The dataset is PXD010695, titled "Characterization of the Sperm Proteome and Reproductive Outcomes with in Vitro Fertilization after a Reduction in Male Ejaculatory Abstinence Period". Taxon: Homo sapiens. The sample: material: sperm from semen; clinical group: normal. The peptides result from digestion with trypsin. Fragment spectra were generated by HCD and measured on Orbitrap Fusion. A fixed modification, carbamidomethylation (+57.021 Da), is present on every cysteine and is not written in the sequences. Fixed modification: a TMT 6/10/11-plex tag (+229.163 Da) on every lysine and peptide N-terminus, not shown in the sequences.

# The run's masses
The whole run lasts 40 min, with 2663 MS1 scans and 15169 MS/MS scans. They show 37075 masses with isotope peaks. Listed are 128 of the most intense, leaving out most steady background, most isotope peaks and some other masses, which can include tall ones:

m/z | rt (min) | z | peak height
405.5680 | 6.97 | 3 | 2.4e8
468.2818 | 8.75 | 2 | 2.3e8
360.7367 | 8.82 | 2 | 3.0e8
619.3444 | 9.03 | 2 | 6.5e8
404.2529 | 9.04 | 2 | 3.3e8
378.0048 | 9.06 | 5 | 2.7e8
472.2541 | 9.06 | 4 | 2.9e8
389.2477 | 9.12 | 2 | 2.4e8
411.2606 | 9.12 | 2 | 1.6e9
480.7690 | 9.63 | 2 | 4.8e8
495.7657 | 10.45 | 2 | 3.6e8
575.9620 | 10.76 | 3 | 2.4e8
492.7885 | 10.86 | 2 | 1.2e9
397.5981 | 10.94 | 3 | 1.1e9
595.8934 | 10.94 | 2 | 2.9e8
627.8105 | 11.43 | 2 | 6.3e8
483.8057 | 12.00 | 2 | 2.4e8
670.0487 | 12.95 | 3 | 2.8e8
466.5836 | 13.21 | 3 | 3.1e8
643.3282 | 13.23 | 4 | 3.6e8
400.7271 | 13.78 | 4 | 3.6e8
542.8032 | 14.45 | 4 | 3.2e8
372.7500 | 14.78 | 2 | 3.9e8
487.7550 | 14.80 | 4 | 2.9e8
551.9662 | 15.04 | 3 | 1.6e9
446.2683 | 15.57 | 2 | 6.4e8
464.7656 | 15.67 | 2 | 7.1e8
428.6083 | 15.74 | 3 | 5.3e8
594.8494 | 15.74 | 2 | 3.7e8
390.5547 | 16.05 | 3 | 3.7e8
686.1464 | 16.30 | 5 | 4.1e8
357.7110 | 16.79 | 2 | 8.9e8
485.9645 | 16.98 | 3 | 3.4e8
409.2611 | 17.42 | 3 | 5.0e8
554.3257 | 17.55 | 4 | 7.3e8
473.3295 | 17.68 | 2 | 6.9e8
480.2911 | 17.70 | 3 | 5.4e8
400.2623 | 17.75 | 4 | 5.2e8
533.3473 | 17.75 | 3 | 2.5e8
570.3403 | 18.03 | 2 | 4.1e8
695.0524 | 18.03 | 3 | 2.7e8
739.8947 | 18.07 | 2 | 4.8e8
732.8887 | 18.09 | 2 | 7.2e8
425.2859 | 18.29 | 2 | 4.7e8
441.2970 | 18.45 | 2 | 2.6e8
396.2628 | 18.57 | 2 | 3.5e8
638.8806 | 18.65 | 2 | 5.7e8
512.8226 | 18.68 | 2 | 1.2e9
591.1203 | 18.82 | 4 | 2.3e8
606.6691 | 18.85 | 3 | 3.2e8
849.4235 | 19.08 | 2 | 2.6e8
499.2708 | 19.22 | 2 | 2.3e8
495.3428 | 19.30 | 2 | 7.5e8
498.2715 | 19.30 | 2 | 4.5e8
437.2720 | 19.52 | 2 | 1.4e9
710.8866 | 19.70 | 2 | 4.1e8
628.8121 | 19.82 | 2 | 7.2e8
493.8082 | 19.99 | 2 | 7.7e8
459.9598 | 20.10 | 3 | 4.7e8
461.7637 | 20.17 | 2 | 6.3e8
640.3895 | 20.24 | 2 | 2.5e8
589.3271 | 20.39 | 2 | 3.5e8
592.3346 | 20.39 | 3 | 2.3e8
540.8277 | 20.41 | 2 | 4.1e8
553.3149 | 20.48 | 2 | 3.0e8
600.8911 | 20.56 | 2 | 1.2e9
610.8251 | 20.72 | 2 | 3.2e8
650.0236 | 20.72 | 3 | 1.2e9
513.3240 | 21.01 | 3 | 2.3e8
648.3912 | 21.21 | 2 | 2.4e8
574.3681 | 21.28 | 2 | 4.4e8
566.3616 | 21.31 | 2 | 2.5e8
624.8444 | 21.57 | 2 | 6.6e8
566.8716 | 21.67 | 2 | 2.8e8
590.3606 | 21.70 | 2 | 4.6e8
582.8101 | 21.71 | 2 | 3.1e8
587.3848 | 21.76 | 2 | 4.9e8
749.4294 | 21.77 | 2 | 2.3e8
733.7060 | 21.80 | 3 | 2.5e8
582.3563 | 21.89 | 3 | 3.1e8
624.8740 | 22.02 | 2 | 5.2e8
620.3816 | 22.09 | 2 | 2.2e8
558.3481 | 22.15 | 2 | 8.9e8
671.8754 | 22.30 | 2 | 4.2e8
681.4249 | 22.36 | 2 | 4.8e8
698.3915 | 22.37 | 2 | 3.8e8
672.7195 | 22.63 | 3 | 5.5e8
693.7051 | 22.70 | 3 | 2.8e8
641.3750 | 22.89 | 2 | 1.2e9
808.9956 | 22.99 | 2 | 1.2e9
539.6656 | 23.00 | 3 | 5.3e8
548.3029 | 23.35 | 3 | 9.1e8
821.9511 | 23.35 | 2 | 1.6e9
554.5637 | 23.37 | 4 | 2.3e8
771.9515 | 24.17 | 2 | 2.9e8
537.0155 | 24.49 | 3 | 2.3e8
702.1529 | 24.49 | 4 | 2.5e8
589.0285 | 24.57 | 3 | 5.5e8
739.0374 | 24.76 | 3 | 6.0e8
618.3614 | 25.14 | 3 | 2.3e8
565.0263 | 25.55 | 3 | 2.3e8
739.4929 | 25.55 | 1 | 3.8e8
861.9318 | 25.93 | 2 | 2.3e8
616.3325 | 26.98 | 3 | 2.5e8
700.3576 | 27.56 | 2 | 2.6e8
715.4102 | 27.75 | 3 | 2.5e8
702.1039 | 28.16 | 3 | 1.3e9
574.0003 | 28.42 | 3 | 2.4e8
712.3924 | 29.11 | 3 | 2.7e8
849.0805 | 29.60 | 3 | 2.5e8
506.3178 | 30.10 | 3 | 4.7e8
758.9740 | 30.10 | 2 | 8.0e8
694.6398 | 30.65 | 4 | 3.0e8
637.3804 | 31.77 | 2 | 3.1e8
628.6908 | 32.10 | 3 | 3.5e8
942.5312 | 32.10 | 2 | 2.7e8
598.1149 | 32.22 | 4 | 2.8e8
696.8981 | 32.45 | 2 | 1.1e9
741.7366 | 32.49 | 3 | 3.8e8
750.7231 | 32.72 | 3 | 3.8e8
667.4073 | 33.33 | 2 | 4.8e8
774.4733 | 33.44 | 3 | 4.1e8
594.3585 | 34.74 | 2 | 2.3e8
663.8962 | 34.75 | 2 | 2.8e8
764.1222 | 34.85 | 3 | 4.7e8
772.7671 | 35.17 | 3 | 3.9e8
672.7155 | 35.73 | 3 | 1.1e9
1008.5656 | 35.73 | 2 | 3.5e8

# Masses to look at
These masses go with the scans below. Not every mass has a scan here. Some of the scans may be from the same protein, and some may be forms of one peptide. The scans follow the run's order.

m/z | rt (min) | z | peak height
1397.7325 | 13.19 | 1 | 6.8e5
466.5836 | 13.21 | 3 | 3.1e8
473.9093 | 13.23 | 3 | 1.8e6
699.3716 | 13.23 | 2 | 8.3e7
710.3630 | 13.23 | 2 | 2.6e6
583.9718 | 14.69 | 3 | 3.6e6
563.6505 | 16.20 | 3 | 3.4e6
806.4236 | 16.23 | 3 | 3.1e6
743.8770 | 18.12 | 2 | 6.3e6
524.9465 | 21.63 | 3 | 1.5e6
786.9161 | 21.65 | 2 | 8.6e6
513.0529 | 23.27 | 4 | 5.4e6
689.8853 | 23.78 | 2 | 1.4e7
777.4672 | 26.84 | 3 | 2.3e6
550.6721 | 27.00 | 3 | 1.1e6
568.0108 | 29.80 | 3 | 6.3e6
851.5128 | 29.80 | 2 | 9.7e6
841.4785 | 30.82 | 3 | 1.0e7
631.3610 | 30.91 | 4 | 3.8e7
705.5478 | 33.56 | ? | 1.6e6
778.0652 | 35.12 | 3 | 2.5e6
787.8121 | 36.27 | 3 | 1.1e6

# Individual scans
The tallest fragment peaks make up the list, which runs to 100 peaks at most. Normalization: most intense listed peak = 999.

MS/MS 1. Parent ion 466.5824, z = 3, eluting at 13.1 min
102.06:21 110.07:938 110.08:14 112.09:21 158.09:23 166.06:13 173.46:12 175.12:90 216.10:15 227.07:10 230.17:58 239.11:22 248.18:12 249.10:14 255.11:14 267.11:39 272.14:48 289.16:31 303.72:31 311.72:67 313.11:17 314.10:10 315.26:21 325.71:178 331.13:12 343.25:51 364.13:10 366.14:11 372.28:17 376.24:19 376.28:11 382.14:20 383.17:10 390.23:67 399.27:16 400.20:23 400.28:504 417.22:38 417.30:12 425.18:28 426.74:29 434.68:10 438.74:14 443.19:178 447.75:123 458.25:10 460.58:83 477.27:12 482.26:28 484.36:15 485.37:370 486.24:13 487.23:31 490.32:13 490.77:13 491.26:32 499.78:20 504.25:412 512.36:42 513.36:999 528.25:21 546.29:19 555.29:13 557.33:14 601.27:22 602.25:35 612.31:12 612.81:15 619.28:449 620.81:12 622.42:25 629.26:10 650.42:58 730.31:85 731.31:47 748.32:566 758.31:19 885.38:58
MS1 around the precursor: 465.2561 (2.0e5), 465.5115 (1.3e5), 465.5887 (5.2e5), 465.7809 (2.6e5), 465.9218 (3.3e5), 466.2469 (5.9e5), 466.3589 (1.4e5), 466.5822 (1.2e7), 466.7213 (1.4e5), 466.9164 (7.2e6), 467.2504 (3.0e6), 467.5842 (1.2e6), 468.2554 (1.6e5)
Sequences that fit:
1. LGIHEDSQNR (prob. 99%)
From: Heat shock protein HSP 90-alpha (HSP90AA1, P07900)
Identified fragments:
175.12 → y1
289.16 → y2
417.22 → y3
504.25 → y4
619.28 → y5
748.32 → y6
885.38 → y7
443.19 → y7 2+
528.25 → y9 2+
343.25 → b1
400.28 → b2
513.36 → b3
650.42 → b4
325.71 → b4 2+
390.23 → b5 2+
447.75 → b6 2+
491.26 → b7 2+
555.29 → b8 2+
612.31 → b9 2+
158.09 → y1-NH3
272.14 → y2-NH3
400.20 → y3-NH3
486.24 → y4-H2O
487.23 → y4-NH3
601.27 → y5-H2O
602.25 → y5-NH3
730.31 → y6-H2O
434.68 → y7-NH3 2+
438.74 → b6-H2O 2+
482.26 → b7-H2O 2+
546.29 → b8-H2O 2+
315.26 → a1
372.28 → a2
485.37 → a3
622.42 → a4
460.58 → precursor-H2O 3+
216.10 → int(SQ)
239.11 → int(HE-CO)
249.10 → int(HE-H2O)
267.11 → int(HE)
313.11 → int(DSQ-H2O)
331.13 → int(DSQ)
364.13 → int(HED-H2O)
382.14 → int(HED)
102.06 → imm. E
110.07 → imm. H
112.09 → imm. R-NH3
230.17 → intact tag
612.81 → b9 2+ isotope

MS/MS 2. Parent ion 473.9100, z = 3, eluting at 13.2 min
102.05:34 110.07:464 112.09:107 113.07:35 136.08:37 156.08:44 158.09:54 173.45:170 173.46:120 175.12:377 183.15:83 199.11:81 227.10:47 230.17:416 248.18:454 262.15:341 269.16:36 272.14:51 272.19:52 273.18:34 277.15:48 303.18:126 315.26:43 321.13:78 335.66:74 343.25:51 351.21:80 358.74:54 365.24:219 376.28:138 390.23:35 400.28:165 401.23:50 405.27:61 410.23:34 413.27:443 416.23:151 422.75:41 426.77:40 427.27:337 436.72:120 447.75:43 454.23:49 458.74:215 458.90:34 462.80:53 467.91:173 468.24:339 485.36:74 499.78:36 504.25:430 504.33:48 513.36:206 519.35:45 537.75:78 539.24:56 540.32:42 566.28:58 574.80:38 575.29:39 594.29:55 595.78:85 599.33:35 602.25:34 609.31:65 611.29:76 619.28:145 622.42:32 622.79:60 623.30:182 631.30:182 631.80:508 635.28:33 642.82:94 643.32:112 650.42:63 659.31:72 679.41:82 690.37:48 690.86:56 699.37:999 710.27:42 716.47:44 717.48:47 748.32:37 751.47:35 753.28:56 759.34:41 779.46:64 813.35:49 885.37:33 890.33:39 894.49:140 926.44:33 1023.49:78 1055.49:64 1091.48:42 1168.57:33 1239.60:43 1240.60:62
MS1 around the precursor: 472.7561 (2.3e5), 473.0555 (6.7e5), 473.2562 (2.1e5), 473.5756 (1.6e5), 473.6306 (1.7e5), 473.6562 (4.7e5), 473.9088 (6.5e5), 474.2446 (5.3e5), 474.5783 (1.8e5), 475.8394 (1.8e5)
Against scan 1, the neutral mass is about 21.98 Da heavier. Recurring here: that scan's b1, b2, b3, b4, b5 2+, y1 and y4. Shifted by that mass, divided by the ion's charge: that scan's b6 2+ to 458.74, b8 2+ to 566.28, b9 2+ to 623.30, y9 2+ to 539.24.
Sequences that fit:
1. LGIHEDSQNR with a sodium ion in place of a proton (+21.982 Da); the site is not settled (prob. 90%)
From: Heat shock protein HSP 90-alpha (HSP90AA1, P07900)
Identified fragments:
175.12 → y1
504.25 → y4
321.13 → y5 2+
539.24 → y9 2+
343.25 → b1
400.28 → b2
513.36 → b3
650.42 → b4
779.46 → b5
390.23 → b5 2+
458.74 → b6 2+
566.28 → b8 2+
623.30 → b9 2+
158.09 → y1-NH3
272.14 → y2-NH3
753.28 → y6-NH3
890.33 → y7-NH3
315.26 → a1
485.36 → a3
622.42 → a4
751.47 → a5
467.91 → precursor-H2O 3+
468.24 → precursor-NH3 3+
102.05 → imm. E
110.07 → imm. H
112.09 → imm. R-NH3
230.17 → intact tag

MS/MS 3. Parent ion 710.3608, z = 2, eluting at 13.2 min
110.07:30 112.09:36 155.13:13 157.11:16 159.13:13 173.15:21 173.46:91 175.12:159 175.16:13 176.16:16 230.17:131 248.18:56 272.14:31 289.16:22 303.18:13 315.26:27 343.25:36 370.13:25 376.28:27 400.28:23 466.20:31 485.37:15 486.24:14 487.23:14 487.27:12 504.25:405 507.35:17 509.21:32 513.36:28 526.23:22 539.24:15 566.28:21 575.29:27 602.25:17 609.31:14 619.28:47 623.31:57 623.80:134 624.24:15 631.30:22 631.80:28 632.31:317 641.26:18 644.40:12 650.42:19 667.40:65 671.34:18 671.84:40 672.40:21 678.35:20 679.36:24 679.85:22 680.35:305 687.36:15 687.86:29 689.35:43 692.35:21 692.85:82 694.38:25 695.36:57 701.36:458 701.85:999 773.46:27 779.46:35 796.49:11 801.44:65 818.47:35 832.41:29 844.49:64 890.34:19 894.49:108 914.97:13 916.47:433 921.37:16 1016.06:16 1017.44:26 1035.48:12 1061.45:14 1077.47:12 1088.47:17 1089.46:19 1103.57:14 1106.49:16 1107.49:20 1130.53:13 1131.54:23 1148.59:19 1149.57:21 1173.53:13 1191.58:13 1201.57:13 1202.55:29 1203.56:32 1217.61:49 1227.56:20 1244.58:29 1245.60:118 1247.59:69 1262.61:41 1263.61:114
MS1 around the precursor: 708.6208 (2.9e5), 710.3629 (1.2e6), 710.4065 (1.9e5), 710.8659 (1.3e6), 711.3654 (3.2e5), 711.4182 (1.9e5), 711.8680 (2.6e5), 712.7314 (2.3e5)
Same neutral mass as scan 2, in a different charge state and at about the same time. A modification may sit on another residue here, which would move the fragments between the two sites. Recurring here: scan 2's b2, b3, b4, b8 2+, b9 2+, y1, y4 and y9 2+.
Sequences that fit:
1. LGIHEDSQNR plus a sodium ion in place of a proton (+21.982 Da), site not determined (prob. 90%)
From: Heat shock protein HSP 90-alpha (HSP90AA1, P07900)
Identified fragments:
175.12 → y1
289.16 → y2
504.25 → y4
619.28 → y5
1077.47 → y9
539.24 → y9 2+
343.25 → b1
400.28 → b2
513.36 → b3
650.42 → b4
801.44 → b5
916.47 → b6
566.28 → b8 2+
1245.60 → b9
623.31 → b9 2+
157.11 → y1-H2O
272.14 → y2-NH3
486.24 → y4-H2O
487.23 → y4-NH3
602.25 → y5-NH3
890.34 → y7-NH3
315.26 → a1
485.37 → a3
1217.61 → a9
701.36 → precursor-H2O 2+
701.85 → precursor-NH3 2+
110.07 → imm. H
112.09 → imm. R-NH3
230.17 → intact tag

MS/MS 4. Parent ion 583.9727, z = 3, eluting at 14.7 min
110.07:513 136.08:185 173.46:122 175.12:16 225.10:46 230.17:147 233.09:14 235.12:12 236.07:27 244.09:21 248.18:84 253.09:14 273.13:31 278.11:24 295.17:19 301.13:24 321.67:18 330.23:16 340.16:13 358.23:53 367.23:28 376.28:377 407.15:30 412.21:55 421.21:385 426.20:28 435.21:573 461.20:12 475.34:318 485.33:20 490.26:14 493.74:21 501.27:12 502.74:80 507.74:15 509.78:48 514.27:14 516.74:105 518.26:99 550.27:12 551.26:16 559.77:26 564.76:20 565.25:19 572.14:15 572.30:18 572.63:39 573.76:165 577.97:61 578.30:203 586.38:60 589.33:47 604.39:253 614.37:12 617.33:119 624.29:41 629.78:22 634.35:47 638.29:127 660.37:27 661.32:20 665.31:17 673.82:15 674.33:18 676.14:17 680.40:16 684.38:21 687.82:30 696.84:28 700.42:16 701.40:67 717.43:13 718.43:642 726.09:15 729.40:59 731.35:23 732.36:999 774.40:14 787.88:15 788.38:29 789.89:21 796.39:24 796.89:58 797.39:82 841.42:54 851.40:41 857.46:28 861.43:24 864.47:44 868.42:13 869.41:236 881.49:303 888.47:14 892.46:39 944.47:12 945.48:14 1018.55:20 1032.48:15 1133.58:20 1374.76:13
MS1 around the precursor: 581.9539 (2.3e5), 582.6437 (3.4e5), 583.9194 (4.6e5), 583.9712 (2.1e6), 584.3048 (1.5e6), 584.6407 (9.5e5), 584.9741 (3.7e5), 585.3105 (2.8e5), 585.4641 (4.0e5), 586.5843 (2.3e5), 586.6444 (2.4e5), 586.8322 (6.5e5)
Sequences that fit:
1. QCVDHYNEVK (prob. 99%)
From: NADH dehydrogenase [ubiquinone] 1 alpha subcomplex subunit 10, mitochondrial (NDUFA10, O95299)
Identified fragments:
376.28 → y1
475.34 → y2
604.39 → y3
718.43 → y4
881.49 → y5
1018.55 → y6
509.78 → y6 2+
1133.58 → y7
696.84 → y9 2+
358.23 → b1
518.26 → b2
617.33 → b3
732.36 → b4
869.41 → b5
435.21 → b5 2+
1032.48 → b6
516.74 → b6 2+
573.76 → b7 2+
638.29 → b8 2+
687.82 → b9 2+
586.38 → y3-H2O
700.42 → y4-H2O
701.40 → y4-NH3
864.47 → y5-NH3
501.27 → y6-NH3 2+
851.40 → b5-H2O
426.20 → b5-H2O 2+
507.74 → b6-H2O 2+
564.76 → b7-H2O 2+
565.25 → b7-NH3 2+
629.78 → b8-NH3 2+
330.23 → a1
490.26 → a2
589.33 → a3
841.42 → a5
577.97 → precursor-H2O 3+
578.30 → precursor-NH3 3+
225.10 → int(DH-CO)
244.09 → int(NE)
253.09 → int(DH)
273.13 → int(HY-CO)
278.11 → int(YN)
301.13 → int(HY)
407.15 → int(YNE)
110.07 → imm. H
136.08 → imm. Y
230.17 → intact tag

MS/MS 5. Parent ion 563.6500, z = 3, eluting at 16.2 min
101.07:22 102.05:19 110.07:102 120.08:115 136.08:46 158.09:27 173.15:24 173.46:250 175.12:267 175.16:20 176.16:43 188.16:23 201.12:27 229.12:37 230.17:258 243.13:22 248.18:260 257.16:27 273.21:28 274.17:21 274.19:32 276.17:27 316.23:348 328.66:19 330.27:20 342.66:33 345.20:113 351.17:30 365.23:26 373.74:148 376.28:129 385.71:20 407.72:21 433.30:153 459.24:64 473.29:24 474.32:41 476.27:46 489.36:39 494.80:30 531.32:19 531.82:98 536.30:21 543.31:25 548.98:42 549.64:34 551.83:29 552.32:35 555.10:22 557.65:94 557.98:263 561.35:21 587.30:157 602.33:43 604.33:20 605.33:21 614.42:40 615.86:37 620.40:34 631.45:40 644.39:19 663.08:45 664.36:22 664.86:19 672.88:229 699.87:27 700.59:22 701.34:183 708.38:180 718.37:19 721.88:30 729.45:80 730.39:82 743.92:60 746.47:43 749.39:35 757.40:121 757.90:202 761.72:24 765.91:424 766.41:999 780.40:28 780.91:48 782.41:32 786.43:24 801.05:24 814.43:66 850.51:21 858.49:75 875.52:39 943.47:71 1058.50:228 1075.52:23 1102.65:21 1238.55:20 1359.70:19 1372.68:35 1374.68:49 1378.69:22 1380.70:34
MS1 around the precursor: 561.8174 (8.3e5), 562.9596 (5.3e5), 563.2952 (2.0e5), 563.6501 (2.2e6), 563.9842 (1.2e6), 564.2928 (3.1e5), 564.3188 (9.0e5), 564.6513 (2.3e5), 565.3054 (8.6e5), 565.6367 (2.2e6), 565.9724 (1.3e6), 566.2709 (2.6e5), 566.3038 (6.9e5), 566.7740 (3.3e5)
Sequences that fit:
1. DNQNLEDKVR (prob. 99%)
From: Homer protein homolog 2 (HOMER2, Q9NSB8)
Identified fragments:
175.12 → y1
274.19 → y2
631.45 → y3
316.23 → y3 2+
746.47 → y4
373.74 → y4 2+
875.52 → y5
494.80 → y6 2+
551.83 → y7 2+
615.86 → y8 2+
672.88 → y9 2+
345.20 → b1
459.24 → b2
587.30 → b3
701.34 → b4
814.43 → b5
943.47 → b6
1058.50 → b7
708.38 → b8 2+
158.09 → y1-NH3
257.16 → y2-NH3
614.42 → y3-NH3
729.45 → y4-NH3
365.23 → y4-NH3 2+
858.49 → y5-NH3
543.31 → y7-NH3 2+
664.36 → y9-NH3 2+
699.87 → b8-NH3 2+
786.43 → a5
557.65 → precursor-H2O 3+
557.98 → precursor-NH3 3+
243.13 → int(LE)
473.29 → int(DK)
602.33 → int(EDK)
101.07 → imm. Q
102.05 → imm. E
230.17 → intact tag
552.32 → y7 2+ isotope

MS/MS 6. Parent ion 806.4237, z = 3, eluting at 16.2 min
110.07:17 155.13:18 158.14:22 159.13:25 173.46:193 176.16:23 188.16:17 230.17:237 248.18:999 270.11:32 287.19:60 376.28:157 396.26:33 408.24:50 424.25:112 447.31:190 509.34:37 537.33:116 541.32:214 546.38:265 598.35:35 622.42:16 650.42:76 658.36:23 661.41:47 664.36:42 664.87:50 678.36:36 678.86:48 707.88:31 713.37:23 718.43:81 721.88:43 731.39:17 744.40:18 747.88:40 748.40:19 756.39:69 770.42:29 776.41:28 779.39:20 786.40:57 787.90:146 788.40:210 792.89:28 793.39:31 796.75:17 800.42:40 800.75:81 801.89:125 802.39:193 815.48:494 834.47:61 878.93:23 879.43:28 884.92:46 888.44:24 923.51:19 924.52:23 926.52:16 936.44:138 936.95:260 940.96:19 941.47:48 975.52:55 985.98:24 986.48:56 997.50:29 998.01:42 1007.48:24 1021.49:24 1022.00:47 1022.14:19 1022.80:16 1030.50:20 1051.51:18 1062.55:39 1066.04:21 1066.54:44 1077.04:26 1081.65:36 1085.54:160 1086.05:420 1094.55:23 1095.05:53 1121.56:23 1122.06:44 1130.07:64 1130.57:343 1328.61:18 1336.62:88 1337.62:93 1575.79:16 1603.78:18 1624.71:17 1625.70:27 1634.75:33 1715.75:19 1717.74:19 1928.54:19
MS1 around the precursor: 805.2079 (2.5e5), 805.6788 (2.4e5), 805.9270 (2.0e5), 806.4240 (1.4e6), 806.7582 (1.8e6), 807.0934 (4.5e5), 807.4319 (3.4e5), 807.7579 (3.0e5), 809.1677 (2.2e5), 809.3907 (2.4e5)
Sequences that fit: no peptide assigned

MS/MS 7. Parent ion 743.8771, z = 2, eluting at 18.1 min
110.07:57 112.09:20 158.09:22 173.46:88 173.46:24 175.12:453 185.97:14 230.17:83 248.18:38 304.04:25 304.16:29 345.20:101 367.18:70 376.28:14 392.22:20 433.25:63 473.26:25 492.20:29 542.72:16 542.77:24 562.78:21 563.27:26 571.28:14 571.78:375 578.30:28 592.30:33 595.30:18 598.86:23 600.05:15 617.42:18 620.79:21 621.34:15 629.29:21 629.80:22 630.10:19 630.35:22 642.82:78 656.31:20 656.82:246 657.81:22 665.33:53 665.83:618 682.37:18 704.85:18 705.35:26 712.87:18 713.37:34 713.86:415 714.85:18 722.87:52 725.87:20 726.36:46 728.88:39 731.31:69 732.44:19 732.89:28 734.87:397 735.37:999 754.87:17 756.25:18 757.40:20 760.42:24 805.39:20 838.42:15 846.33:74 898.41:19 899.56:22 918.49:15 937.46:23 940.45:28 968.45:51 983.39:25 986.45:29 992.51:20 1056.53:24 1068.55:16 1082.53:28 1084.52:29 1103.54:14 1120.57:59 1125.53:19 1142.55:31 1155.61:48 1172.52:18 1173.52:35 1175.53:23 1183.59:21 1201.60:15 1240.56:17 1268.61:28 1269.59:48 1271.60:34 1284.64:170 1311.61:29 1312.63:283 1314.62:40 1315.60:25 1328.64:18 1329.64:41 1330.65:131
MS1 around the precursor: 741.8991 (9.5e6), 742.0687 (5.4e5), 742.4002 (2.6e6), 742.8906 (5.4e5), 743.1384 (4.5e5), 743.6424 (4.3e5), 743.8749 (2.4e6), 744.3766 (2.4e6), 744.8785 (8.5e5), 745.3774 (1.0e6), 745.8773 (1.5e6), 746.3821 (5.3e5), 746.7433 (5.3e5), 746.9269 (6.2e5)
Sequences that fit: unidentified

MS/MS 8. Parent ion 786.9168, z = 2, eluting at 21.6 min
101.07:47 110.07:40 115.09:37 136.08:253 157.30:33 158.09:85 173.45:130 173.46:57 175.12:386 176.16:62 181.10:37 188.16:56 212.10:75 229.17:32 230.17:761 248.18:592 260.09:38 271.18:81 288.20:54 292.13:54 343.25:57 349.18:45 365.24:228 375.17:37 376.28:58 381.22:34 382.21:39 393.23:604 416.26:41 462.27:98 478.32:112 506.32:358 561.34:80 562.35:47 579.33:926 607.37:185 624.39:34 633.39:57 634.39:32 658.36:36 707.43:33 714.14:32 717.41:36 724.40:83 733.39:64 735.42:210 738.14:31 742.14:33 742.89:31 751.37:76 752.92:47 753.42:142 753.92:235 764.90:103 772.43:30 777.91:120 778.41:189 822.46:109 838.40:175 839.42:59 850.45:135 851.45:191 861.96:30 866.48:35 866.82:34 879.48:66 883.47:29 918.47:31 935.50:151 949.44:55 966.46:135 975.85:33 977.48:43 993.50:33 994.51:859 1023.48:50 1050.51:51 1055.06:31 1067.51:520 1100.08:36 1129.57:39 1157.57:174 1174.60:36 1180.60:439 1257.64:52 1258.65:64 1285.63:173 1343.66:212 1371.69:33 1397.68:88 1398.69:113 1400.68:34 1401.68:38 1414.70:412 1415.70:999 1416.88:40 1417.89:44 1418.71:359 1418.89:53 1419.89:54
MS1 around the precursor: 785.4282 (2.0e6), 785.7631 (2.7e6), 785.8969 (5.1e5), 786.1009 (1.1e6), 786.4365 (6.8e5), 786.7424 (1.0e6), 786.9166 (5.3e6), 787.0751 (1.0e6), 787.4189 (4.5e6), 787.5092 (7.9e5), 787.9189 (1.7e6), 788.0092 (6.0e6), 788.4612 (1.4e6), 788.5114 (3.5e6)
Sequences that fit:
1. YITQSGDYQLR (prob. 99%)
From: AP-1 complex subunit mu-2 (AP1M2, Q9Y6Q5)
Identified fragments:
175.12 → y1
288.20 → y2
416.26 → y3
579.33 → y4
751.37 → y6
838.40 → y7
966.46 → y8
1067.51 → y9
1180.60 → y10
393.23 → b1
506.32 → b2
607.37 → b3
735.42 → b4
822.46 → b5
879.48 → b6
994.51 → b7
1157.57 → b8
1285.63 → b9
158.09 → y1-NH3
271.18 → y2-NH3
949.44 → y8-NH3
717.41 → b4-H2O
977.48 → b7-NH3
365.24 → a1
478.32 → a2
707.43 → a4
1129.57 → a8
1257.64 → a9
777.91 → precursor-H2O 2+
778.41 → precursor-NH3 2+
260.09 → int(SGD)
292.13 → int(YQ)
101.07 → imm. Q
136.08 → imm. Y
230.17 → intact tag
1258.65 → a9 isotope

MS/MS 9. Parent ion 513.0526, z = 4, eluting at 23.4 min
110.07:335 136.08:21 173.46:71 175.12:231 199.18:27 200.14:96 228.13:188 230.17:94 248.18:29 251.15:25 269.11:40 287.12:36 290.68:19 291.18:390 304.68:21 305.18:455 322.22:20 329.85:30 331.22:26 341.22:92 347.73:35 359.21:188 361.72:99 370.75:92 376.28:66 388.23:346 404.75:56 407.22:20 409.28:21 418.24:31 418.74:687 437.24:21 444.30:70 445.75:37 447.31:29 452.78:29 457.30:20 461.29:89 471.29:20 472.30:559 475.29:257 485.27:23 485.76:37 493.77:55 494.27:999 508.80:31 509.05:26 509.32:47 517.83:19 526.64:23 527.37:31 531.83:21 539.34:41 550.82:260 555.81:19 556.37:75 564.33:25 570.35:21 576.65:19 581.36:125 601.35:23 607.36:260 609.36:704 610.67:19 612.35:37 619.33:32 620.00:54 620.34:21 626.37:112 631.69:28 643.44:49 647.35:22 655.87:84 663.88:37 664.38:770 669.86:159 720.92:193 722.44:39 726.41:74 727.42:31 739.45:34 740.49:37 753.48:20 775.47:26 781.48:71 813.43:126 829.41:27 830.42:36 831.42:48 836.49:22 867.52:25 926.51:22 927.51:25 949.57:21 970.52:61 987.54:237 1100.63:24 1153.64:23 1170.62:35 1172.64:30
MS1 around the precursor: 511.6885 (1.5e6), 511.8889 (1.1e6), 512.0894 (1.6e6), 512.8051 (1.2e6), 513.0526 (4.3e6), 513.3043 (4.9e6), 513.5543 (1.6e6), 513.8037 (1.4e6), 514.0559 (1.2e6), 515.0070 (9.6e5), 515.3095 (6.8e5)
Sequences that fit:
1. ELHINLIPN[Deamidated]KQDR (prob. 99%)
From: Heat shock protein HSP 90-alpha (HSP90AA1, P07900)
Identified fragments:
175.12 → y1
775.47 → y4
388.23 → y4 2+
445.75 → y5 2+
987.54 → y6
494.27 → y6 2+
329.85 → y6 3+
1100.63 → y7
550.82 → y7 2+
607.36 → y8 2+
664.38 → y9 2+
720.92 → y10 2+
526.64 → y11 3+
564.33 → y12 3+
359.21 → b1
472.30 → b2
609.36 → b3
305.18 → b3 2+
722.44 → b4
361.72 → b4 2+
836.49 → b5
418.74 → b5 2+
949.57 → b6
475.29 → b6 2+
531.83 → b7 2+
437.24 → y5-NH3 2+
970.52 → y6-NH3
485.27 → y6-H2O 2+
485.76 → y6-NH3 2+
655.87 → y9-NH3 2+
331.22 → a1
444.30 → a2
581.36 → a3
508.80 → precursor-NH3 4+
200.14 → int(IN-CO)
228.13 → int(IN)
251.15 → int(LH)
341.22 → int(INL)
570.35 → int(PN[Deamidated]K)
601.35 → int(N[Deamidated]KQ)
813.43 → int(PN[Deamidated]KQD)
110.07 → imm. H
230.17 → intact tag
509.05 → precursor-NH3 4+ isotope

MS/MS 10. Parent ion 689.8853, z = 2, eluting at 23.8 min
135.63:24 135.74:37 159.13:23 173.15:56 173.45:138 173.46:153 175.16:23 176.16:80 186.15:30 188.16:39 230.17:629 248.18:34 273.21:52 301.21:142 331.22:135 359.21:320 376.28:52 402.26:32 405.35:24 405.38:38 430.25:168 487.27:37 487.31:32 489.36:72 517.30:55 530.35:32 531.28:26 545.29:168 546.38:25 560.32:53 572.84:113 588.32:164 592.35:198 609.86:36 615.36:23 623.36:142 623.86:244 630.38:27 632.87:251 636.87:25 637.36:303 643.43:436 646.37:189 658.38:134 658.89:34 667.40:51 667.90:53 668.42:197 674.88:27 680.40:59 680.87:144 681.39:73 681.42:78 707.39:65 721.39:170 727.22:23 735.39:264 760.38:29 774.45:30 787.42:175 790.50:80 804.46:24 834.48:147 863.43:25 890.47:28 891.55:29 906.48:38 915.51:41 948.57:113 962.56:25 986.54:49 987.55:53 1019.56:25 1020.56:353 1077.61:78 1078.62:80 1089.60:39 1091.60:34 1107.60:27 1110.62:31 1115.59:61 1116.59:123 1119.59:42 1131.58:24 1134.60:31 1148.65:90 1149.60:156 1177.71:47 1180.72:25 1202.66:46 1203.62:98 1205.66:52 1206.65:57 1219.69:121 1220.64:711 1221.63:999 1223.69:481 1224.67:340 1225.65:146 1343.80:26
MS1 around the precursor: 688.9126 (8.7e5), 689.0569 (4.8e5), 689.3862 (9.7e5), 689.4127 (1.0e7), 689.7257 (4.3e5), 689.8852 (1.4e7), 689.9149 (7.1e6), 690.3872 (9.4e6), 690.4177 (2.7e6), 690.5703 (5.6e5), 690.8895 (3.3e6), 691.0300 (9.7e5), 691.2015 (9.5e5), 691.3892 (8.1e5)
Sequences that fit:
1. EWLEKES (prob. 99%)
From: Thiosulfate:glutathione sulfurtransferase (TSTD1, Q8NFU3)
Identified fragments:
592.35 → y3
721.39 → y4
834.48 → y5
1020.56 → y6
359.21 → b1
545.29 → b2
658.38 → b3
787.42 → b4
572.84 → b5 2+
637.36 → b6 2+
331.22 → a1
517.30 → a2
630.38 → a3
680.87 → precursor-H2O 2+
230.17 → intact tag

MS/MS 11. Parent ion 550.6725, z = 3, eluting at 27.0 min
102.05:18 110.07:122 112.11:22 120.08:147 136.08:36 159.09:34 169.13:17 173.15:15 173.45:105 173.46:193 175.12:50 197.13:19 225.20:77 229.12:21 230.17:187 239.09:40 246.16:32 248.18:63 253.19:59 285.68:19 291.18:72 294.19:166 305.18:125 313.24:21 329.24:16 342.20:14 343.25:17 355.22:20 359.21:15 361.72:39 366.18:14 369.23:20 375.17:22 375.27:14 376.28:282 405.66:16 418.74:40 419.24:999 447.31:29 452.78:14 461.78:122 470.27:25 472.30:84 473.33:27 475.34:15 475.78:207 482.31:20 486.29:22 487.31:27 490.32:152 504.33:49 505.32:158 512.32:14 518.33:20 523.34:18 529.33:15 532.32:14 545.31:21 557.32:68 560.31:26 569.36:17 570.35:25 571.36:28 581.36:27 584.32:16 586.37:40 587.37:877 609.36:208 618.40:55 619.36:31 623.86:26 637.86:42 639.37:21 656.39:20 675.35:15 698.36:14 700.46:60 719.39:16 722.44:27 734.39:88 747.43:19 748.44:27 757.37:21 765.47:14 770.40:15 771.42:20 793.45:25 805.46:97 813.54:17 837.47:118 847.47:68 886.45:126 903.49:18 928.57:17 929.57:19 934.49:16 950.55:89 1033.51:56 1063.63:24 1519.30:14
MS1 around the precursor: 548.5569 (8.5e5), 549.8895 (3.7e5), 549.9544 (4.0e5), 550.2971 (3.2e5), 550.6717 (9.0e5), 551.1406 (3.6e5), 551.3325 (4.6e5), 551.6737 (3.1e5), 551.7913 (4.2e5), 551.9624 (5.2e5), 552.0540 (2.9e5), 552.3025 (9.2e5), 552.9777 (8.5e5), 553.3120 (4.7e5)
Against scan 9, this peptide measures about 399.19 Da lighter. Recurring here: scan 9's b1, b2, b3, b3 2+, b4 and b4 2+. Moved by the same mass: scan 9's y4 to 376.28 (y1 here).
Sequences that fit:
1. ELHIN[Deamidated]LIPNK (prob. 99%)
From: Heat shock protein HSP 90-alpha (HSP90AA1, P07900) (or a close relative)
Identified fragments:
376.28 → y1
490.32 → y2
587.37 → y3
294.19 → y3 2+
700.46 → y4
813.54 → y5
928.57 → y6
359.21 → b1
472.30 → b2
609.36 → b3
305.18 → b3 2+
722.44 → b4
361.72 → b4 2+
837.47 → b5
419.24 → b5 2+
950.55 → b6
475.78 → b6 2+
1063.63 → b7
532.32 → b7 2+
569.36 → y3-H2O
570.35 → y3-NH3
285.68 → y3-NH3 2+
581.36 → a3
229.12 → int(IN[Deamidated])
342.20 → int(IN[Deamidated]L)
366.18 → int(HIN[Deamidated])
102.05 → imm. E
110.07 → imm. H
230.17 → intact tag
929.57 → y6 isotope

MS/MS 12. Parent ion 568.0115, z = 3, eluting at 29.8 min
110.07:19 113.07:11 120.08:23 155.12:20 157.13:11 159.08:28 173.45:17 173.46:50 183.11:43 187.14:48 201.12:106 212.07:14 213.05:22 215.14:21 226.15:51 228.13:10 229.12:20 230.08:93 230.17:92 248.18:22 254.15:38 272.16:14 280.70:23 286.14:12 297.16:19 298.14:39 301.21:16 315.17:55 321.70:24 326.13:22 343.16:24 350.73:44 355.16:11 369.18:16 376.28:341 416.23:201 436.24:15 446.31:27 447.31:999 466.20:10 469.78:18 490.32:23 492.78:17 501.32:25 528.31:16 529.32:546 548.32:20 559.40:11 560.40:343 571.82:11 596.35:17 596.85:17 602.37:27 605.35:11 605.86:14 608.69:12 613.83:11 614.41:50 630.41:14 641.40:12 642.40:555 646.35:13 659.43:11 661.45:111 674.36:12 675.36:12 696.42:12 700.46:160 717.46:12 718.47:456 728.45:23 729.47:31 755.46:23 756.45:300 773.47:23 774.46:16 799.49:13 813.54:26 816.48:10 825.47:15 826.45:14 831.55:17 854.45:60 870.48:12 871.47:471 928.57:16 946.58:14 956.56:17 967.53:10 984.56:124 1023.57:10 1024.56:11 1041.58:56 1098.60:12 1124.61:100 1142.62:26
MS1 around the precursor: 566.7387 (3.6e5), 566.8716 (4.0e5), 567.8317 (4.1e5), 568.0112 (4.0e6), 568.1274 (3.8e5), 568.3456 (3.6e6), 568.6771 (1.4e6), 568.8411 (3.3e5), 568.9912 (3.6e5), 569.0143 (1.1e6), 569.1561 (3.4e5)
Sequences that fit:
1. ADLINN[Deamidated]LGTIAK (prob. 99%)
From: Heat shock protein HSP 90-alpha (HSP90AA1, P07900) (or a close relative)
Identified fragments:
376.28 → y1
447.31 → y2
560.40 → y3
280.70 → y3 2+
661.45 → y4
718.47 → y5
831.55 → y6
946.58 → y7
301.21 → b1
416.23 → b2
529.32 → b3
642.40 → b4
756.45 → b5
871.47 → b6
984.56 → b7
1041.58 → b8
1142.62 → b9
700.46 → y5-H2O
350.73 → y5-H2O 2+
813.54 → y6-H2O
928.57 → y7-H2O
854.45 → b6-NH3
967.53 → b7-NH3
1023.57 → b8-H2O
1024.56 → b8-NH3
1124.61 → b9-H2O
501.32 → a3
614.41 → a4
728.45 → a5
956.56 → a7
159.08 → int(GT)
187.14 → int(TI-CO)
201.12 → int(DL-CO)
215.14 → int(TI)
228.13 → int(IN)
229.12 → int(DL)
230.08 → int(NN[Deamidated])
254.15 → int(LGT-H2O)
272.16 → int(LGT)
286.14 → int(N[Deamidated]LG)
343.16 → int(INN[Deamidated])
230.17 → intact tag

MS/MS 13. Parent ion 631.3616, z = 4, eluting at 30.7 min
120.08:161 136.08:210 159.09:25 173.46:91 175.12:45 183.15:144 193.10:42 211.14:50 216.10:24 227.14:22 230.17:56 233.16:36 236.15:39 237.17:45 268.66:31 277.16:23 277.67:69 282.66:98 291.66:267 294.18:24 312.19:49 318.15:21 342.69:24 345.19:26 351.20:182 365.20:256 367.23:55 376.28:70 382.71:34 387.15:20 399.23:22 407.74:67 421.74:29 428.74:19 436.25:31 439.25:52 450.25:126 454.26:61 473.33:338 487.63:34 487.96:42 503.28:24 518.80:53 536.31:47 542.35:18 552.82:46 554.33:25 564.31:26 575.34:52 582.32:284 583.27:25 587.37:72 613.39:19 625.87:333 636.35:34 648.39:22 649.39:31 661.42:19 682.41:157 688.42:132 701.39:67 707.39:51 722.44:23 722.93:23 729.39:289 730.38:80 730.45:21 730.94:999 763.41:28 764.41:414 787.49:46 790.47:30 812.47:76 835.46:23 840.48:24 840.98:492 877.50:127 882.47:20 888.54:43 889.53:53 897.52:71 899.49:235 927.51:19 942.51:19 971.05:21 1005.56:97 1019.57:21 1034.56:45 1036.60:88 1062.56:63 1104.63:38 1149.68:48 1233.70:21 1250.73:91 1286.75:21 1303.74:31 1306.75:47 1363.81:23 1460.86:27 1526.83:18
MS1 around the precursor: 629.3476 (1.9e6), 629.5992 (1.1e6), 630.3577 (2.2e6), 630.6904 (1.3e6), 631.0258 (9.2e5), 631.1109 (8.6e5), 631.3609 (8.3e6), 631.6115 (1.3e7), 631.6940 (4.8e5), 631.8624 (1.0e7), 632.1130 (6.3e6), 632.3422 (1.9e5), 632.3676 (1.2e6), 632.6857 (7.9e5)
Sequences that fit:
1. HSQFIGYPITLFVEKER (prob. 99%)
From: Heat shock protein HSP 90-alpha (HSP90AA1, P07900)
Identified fragments:
175.12 → y1
661.42 → y3
790.47 → y4
889.53 → y5
1036.60 → y6
518.80 → y6 2+
1149.68 → y7
575.34 → y7 2+
1250.73 → y8
625.87 → y8 2+
1363.81 → y9
682.41 → y9 2+
1460.86 → y10
730.94 → y10 2+
487.63 → y10 3+
812.47 → y11 2+
840.98 → y12 2+
897.52 → y13 2+
971.05 → y14 2+
367.23 → b1
454.26 → b2
582.32 → b3
291.66 → b3 2+
729.39 → b4
365.20 → b4 2+
421.74 → b5 2+
899.49 → b6
450.25 → b6 2+
1062.56 → b7
1019.57 → y6-NH3
1233.70 → y8-NH3
436.25 → b2-H2O
564.31 → b3-H2O
282.66 → b3-H2O 2+
882.47 → b6-NH3
554.33 → a3
701.39 → a4
1034.56 → a7
183.15 → int(PI-CO)
211.14 → int(PI)
216.10 → int(SQ)
294.18 → int(PIT-H2O)
312.19 → int(PIT)
318.15 → int(GYP)
120.08 → imm. F
136.08 → imm. Y
230.17 → intact tag
487.96 → y10 3+ isotope

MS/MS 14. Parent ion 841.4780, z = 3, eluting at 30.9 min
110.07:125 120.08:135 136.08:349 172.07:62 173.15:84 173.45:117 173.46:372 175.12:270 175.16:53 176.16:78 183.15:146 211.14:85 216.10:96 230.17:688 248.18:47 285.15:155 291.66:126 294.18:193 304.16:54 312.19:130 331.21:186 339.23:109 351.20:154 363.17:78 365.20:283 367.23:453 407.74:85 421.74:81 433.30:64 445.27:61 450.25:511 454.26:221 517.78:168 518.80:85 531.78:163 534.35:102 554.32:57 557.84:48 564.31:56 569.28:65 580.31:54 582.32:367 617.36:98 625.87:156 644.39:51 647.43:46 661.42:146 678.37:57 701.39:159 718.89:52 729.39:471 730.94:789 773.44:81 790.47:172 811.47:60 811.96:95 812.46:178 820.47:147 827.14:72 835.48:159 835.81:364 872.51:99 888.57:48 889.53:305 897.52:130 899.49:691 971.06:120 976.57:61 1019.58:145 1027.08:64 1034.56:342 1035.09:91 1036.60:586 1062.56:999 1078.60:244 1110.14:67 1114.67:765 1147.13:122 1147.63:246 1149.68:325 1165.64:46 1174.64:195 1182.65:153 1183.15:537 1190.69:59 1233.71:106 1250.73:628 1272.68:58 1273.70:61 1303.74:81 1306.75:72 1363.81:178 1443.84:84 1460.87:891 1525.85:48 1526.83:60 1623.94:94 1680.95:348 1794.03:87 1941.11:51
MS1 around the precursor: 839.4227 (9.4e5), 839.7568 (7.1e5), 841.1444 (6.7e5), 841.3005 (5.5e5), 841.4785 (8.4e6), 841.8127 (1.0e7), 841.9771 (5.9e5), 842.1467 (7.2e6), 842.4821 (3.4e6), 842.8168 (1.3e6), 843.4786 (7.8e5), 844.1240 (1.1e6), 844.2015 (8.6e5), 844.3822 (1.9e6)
The same neutral mass as scan 13, at another charge and at about the same time. Shared peaks include scan 13's y8, y8 2+, y9, y10, y10 2+, y11 2+, y13 2+ and y14 2+.
Sequences that fit:
1. HSQFIGYPITLFVEKER (prob. 99%)
From: Heat shock protein HSP 90-alpha (HSP90AA1, P07900)
Identified fragments:
175.12 → y1
304.16 → y2
661.42 → y3
331.21 → y3 2+
790.47 → y4
889.53 → y5
445.27 → y5 2+
1036.60 → y6
518.80 → y6 2+
1149.68 → y7
1250.73 → y8
625.87 → y8 2+
1363.81 → y9
1460.87 → y10
730.94 → y10 2+
1623.94 → y11
812.46 → y11 2+
1680.95 → y12
1794.03 → y13
897.52 → y13 2+
1941.11 → y14
971.06 → y14 2+
1035.09 → y15 2+
1078.60 → y16 2+
367.23 → b1
454.26 → b2
582.32 → b3
291.66 → b3 2+
729.39 → b4
365.20 → b4 2+
421.74 → b5 2+
899.49 → b6
450.25 → b6 2+
1062.56 → b7
531.78 → b7 2+
580.31 → b8 2+
1272.68 → b9
1110.14 → b15 2+
1174.64 → b16 2+
644.39 → y3-NH3
773.44 → y4-NH3
872.51 → y5-NH3
1019.58 → y6-NH3
1233.71 → y8-NH3
617.36 → y8-NH3 2+
1443.84 → y10-NH3
564.31 → b3-H2O
678.37 → b10-H2O 2+
1165.64 → b16-H2O 2+
339.23 → a1
554.32 → a3
701.39 → a4
1034.56 → a7
835.48 → precursor-H2O 3+
835.81 → precursor-NH3 3+
183.15 → int(PI-CO)
211.14 → int(PI)
216.10 → int(SQ)
294.18 → int(PIT-H2O)
312.19 → int(PIT)
363.17 → int(SQF)
110.07 → imm. H
120.08 → imm. F
136.08 → imm. Y
230.17 → intact tag
1273.70 → b9 isotope

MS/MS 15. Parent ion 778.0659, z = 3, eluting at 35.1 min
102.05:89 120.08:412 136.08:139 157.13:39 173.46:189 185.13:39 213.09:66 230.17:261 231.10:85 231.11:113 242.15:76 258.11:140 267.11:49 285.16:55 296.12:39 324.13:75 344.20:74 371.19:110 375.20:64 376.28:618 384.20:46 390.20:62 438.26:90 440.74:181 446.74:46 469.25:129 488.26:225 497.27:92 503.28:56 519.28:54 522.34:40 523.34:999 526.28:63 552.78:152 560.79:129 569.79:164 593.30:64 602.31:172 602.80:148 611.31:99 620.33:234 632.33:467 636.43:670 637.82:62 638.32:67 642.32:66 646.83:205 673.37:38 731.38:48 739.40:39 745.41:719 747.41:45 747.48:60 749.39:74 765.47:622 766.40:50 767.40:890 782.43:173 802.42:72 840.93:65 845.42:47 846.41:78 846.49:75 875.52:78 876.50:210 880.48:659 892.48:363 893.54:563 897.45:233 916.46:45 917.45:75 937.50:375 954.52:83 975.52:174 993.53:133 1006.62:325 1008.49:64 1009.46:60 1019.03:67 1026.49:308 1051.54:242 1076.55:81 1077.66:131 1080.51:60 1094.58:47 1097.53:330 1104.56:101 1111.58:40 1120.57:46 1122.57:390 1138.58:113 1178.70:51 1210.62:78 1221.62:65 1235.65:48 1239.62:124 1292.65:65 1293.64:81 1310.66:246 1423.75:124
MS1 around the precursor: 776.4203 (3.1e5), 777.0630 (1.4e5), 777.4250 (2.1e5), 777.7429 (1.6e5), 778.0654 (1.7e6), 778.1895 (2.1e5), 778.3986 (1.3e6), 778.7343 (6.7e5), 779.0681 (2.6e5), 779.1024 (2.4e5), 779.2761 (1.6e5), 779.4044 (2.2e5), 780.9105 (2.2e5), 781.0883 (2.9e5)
Sequences that fit:
1. CLELFTELAEDKENY (prob. 99%)
From: Heat shock protein HSP 90-alpha (HSP90AA1, P07900)
Identified fragments:
296.12 → y2
782.43 → y4
897.45 → y5
1026.49 → y6
1097.53 → y7
1210.62 → y8
390.20 → b1
503.28 → b2
632.33 → b3
745.41 → b4
892.48 → b5
993.53 → b6
1122.57 → b7
1235.65 → b8
954.52 → b12 2+
1019.03 → b13 2+
1008.49 → y6-H2O
1080.51 → y7-NH3
975.52 → b6-H2O
1104.56 → b7-H2O
1094.58 → a7
673.37 → int(AEDK)
731.38 → int(EDKE)
102.05 → imm. E
120.08 → imm. F
136.08 → imm. Y
230.17 → intact tag

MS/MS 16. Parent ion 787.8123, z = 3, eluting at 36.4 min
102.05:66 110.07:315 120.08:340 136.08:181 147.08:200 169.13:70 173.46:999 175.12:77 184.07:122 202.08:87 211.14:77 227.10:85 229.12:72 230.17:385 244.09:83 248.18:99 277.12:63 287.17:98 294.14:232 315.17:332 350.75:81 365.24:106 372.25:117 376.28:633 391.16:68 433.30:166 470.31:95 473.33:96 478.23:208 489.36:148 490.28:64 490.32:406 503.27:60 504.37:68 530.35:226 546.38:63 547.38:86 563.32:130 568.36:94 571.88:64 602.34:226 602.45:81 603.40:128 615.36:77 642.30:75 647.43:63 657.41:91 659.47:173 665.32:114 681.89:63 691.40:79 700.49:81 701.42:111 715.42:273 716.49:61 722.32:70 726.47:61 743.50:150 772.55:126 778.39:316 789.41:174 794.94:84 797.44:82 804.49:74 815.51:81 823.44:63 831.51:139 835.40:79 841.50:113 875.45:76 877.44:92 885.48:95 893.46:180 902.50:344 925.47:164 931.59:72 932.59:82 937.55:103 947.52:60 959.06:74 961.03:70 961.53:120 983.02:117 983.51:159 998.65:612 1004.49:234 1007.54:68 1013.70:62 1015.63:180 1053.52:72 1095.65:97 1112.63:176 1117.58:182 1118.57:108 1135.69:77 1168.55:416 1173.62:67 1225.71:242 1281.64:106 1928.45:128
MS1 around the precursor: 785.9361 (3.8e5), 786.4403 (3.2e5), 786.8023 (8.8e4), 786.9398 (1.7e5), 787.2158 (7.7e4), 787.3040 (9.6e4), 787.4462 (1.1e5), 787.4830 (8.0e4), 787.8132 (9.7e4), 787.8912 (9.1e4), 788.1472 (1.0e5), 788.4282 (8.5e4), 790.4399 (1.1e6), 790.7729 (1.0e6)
Sequences that fit:
1. WFPELPLLHPEIGLLK isolated at M+1 (prob. 99%)
From: Serine/threonine-protein kinase 31 (STK31, Q9BXU1)
Identified fragments:
376.28 → y1
489.36 → y2
602.45 → y3
659.47 → y4
772.55 → y5
998.65 → y7
1135.69 → y8
568.36 → y8 2+
563.32 → b2
789.41 → b4
902.50 → b5
1112.63 → b7
1225.71 → b8
681.89 → b9 2+
794.94 → b11 2+
102.05 → imm. E
110.07 → imm. H
120.08 → imm. F
230.17 → intact tag

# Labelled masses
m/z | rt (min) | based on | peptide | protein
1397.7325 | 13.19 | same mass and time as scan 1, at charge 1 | LGIHEDSQNR | HSP90AA1
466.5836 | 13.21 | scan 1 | LGIHEDSQNR | HSP90AA1
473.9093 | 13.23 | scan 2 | LGIHEDSQNR plus a sodium ion in place of a proton (+21.982 Da), site not determined | HSP90AA1
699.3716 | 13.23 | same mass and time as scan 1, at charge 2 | LGIHEDSQNR | HSP90AA1
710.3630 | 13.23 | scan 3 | LGIHEDSQNR, carrying a sodium ion in place of a proton (+21.982 Da) at an undetermined site | HSP90AA1
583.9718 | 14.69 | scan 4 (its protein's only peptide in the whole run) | QCVDHYNEVK | NDUFA10 (rests on one peptide)
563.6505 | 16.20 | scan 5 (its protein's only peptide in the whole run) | DNQNLEDKVR | HOMER2 (rests on one peptide)
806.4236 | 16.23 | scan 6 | unknown | -
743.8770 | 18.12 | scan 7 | unknown | -
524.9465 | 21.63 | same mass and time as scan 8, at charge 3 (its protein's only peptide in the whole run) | YITQSGDYQLR | AP1M2 (rests on one peptide)
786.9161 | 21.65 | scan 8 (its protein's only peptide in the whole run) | YITQSGDYQLR | AP1M2 (rests on one peptide)
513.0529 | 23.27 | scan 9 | ELHINLIPN[Deamidated]KQDR | HSP90AA1
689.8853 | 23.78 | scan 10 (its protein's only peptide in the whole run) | EWLEKES | TSTD1 (rests on one peptide)
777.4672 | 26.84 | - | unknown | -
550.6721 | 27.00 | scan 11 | ELHIN[Deamidated]LIPNK | HSP90AA1 (or a close relative)
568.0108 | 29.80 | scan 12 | ADLINN[Deamidated]LGTIAK | HSP90AA1 (or a close relative)
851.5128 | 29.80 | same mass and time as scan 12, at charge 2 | ADLINN[Deamidated]LGTIAK | HSP90AA1 (or a close relative)
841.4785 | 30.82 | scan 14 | HSQFIGYPITLFVEKER | HSP90AA1
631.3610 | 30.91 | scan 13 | HSQFIGYPITLFVEKER | HSP90AA1
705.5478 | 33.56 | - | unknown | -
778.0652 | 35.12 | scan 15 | CLELFTELAEDKENY | HSP90AA1
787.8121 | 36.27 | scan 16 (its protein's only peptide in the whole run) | WFPELPLLHPEIGLLK isolated at M+1 | STK31 (rests on one peptide)

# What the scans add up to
- Scans 1, 2, 3, 9, 11, 12, 13, 14 and 15: 6 peptides of Heat shock protein HSP 90-alpha (HSP90AA1, P07900). These scans cover residues 75-87, 101-112, 210-226, 420-434 and 447-456 of its 732 residues. 2 of the peptides could also come from a close relative.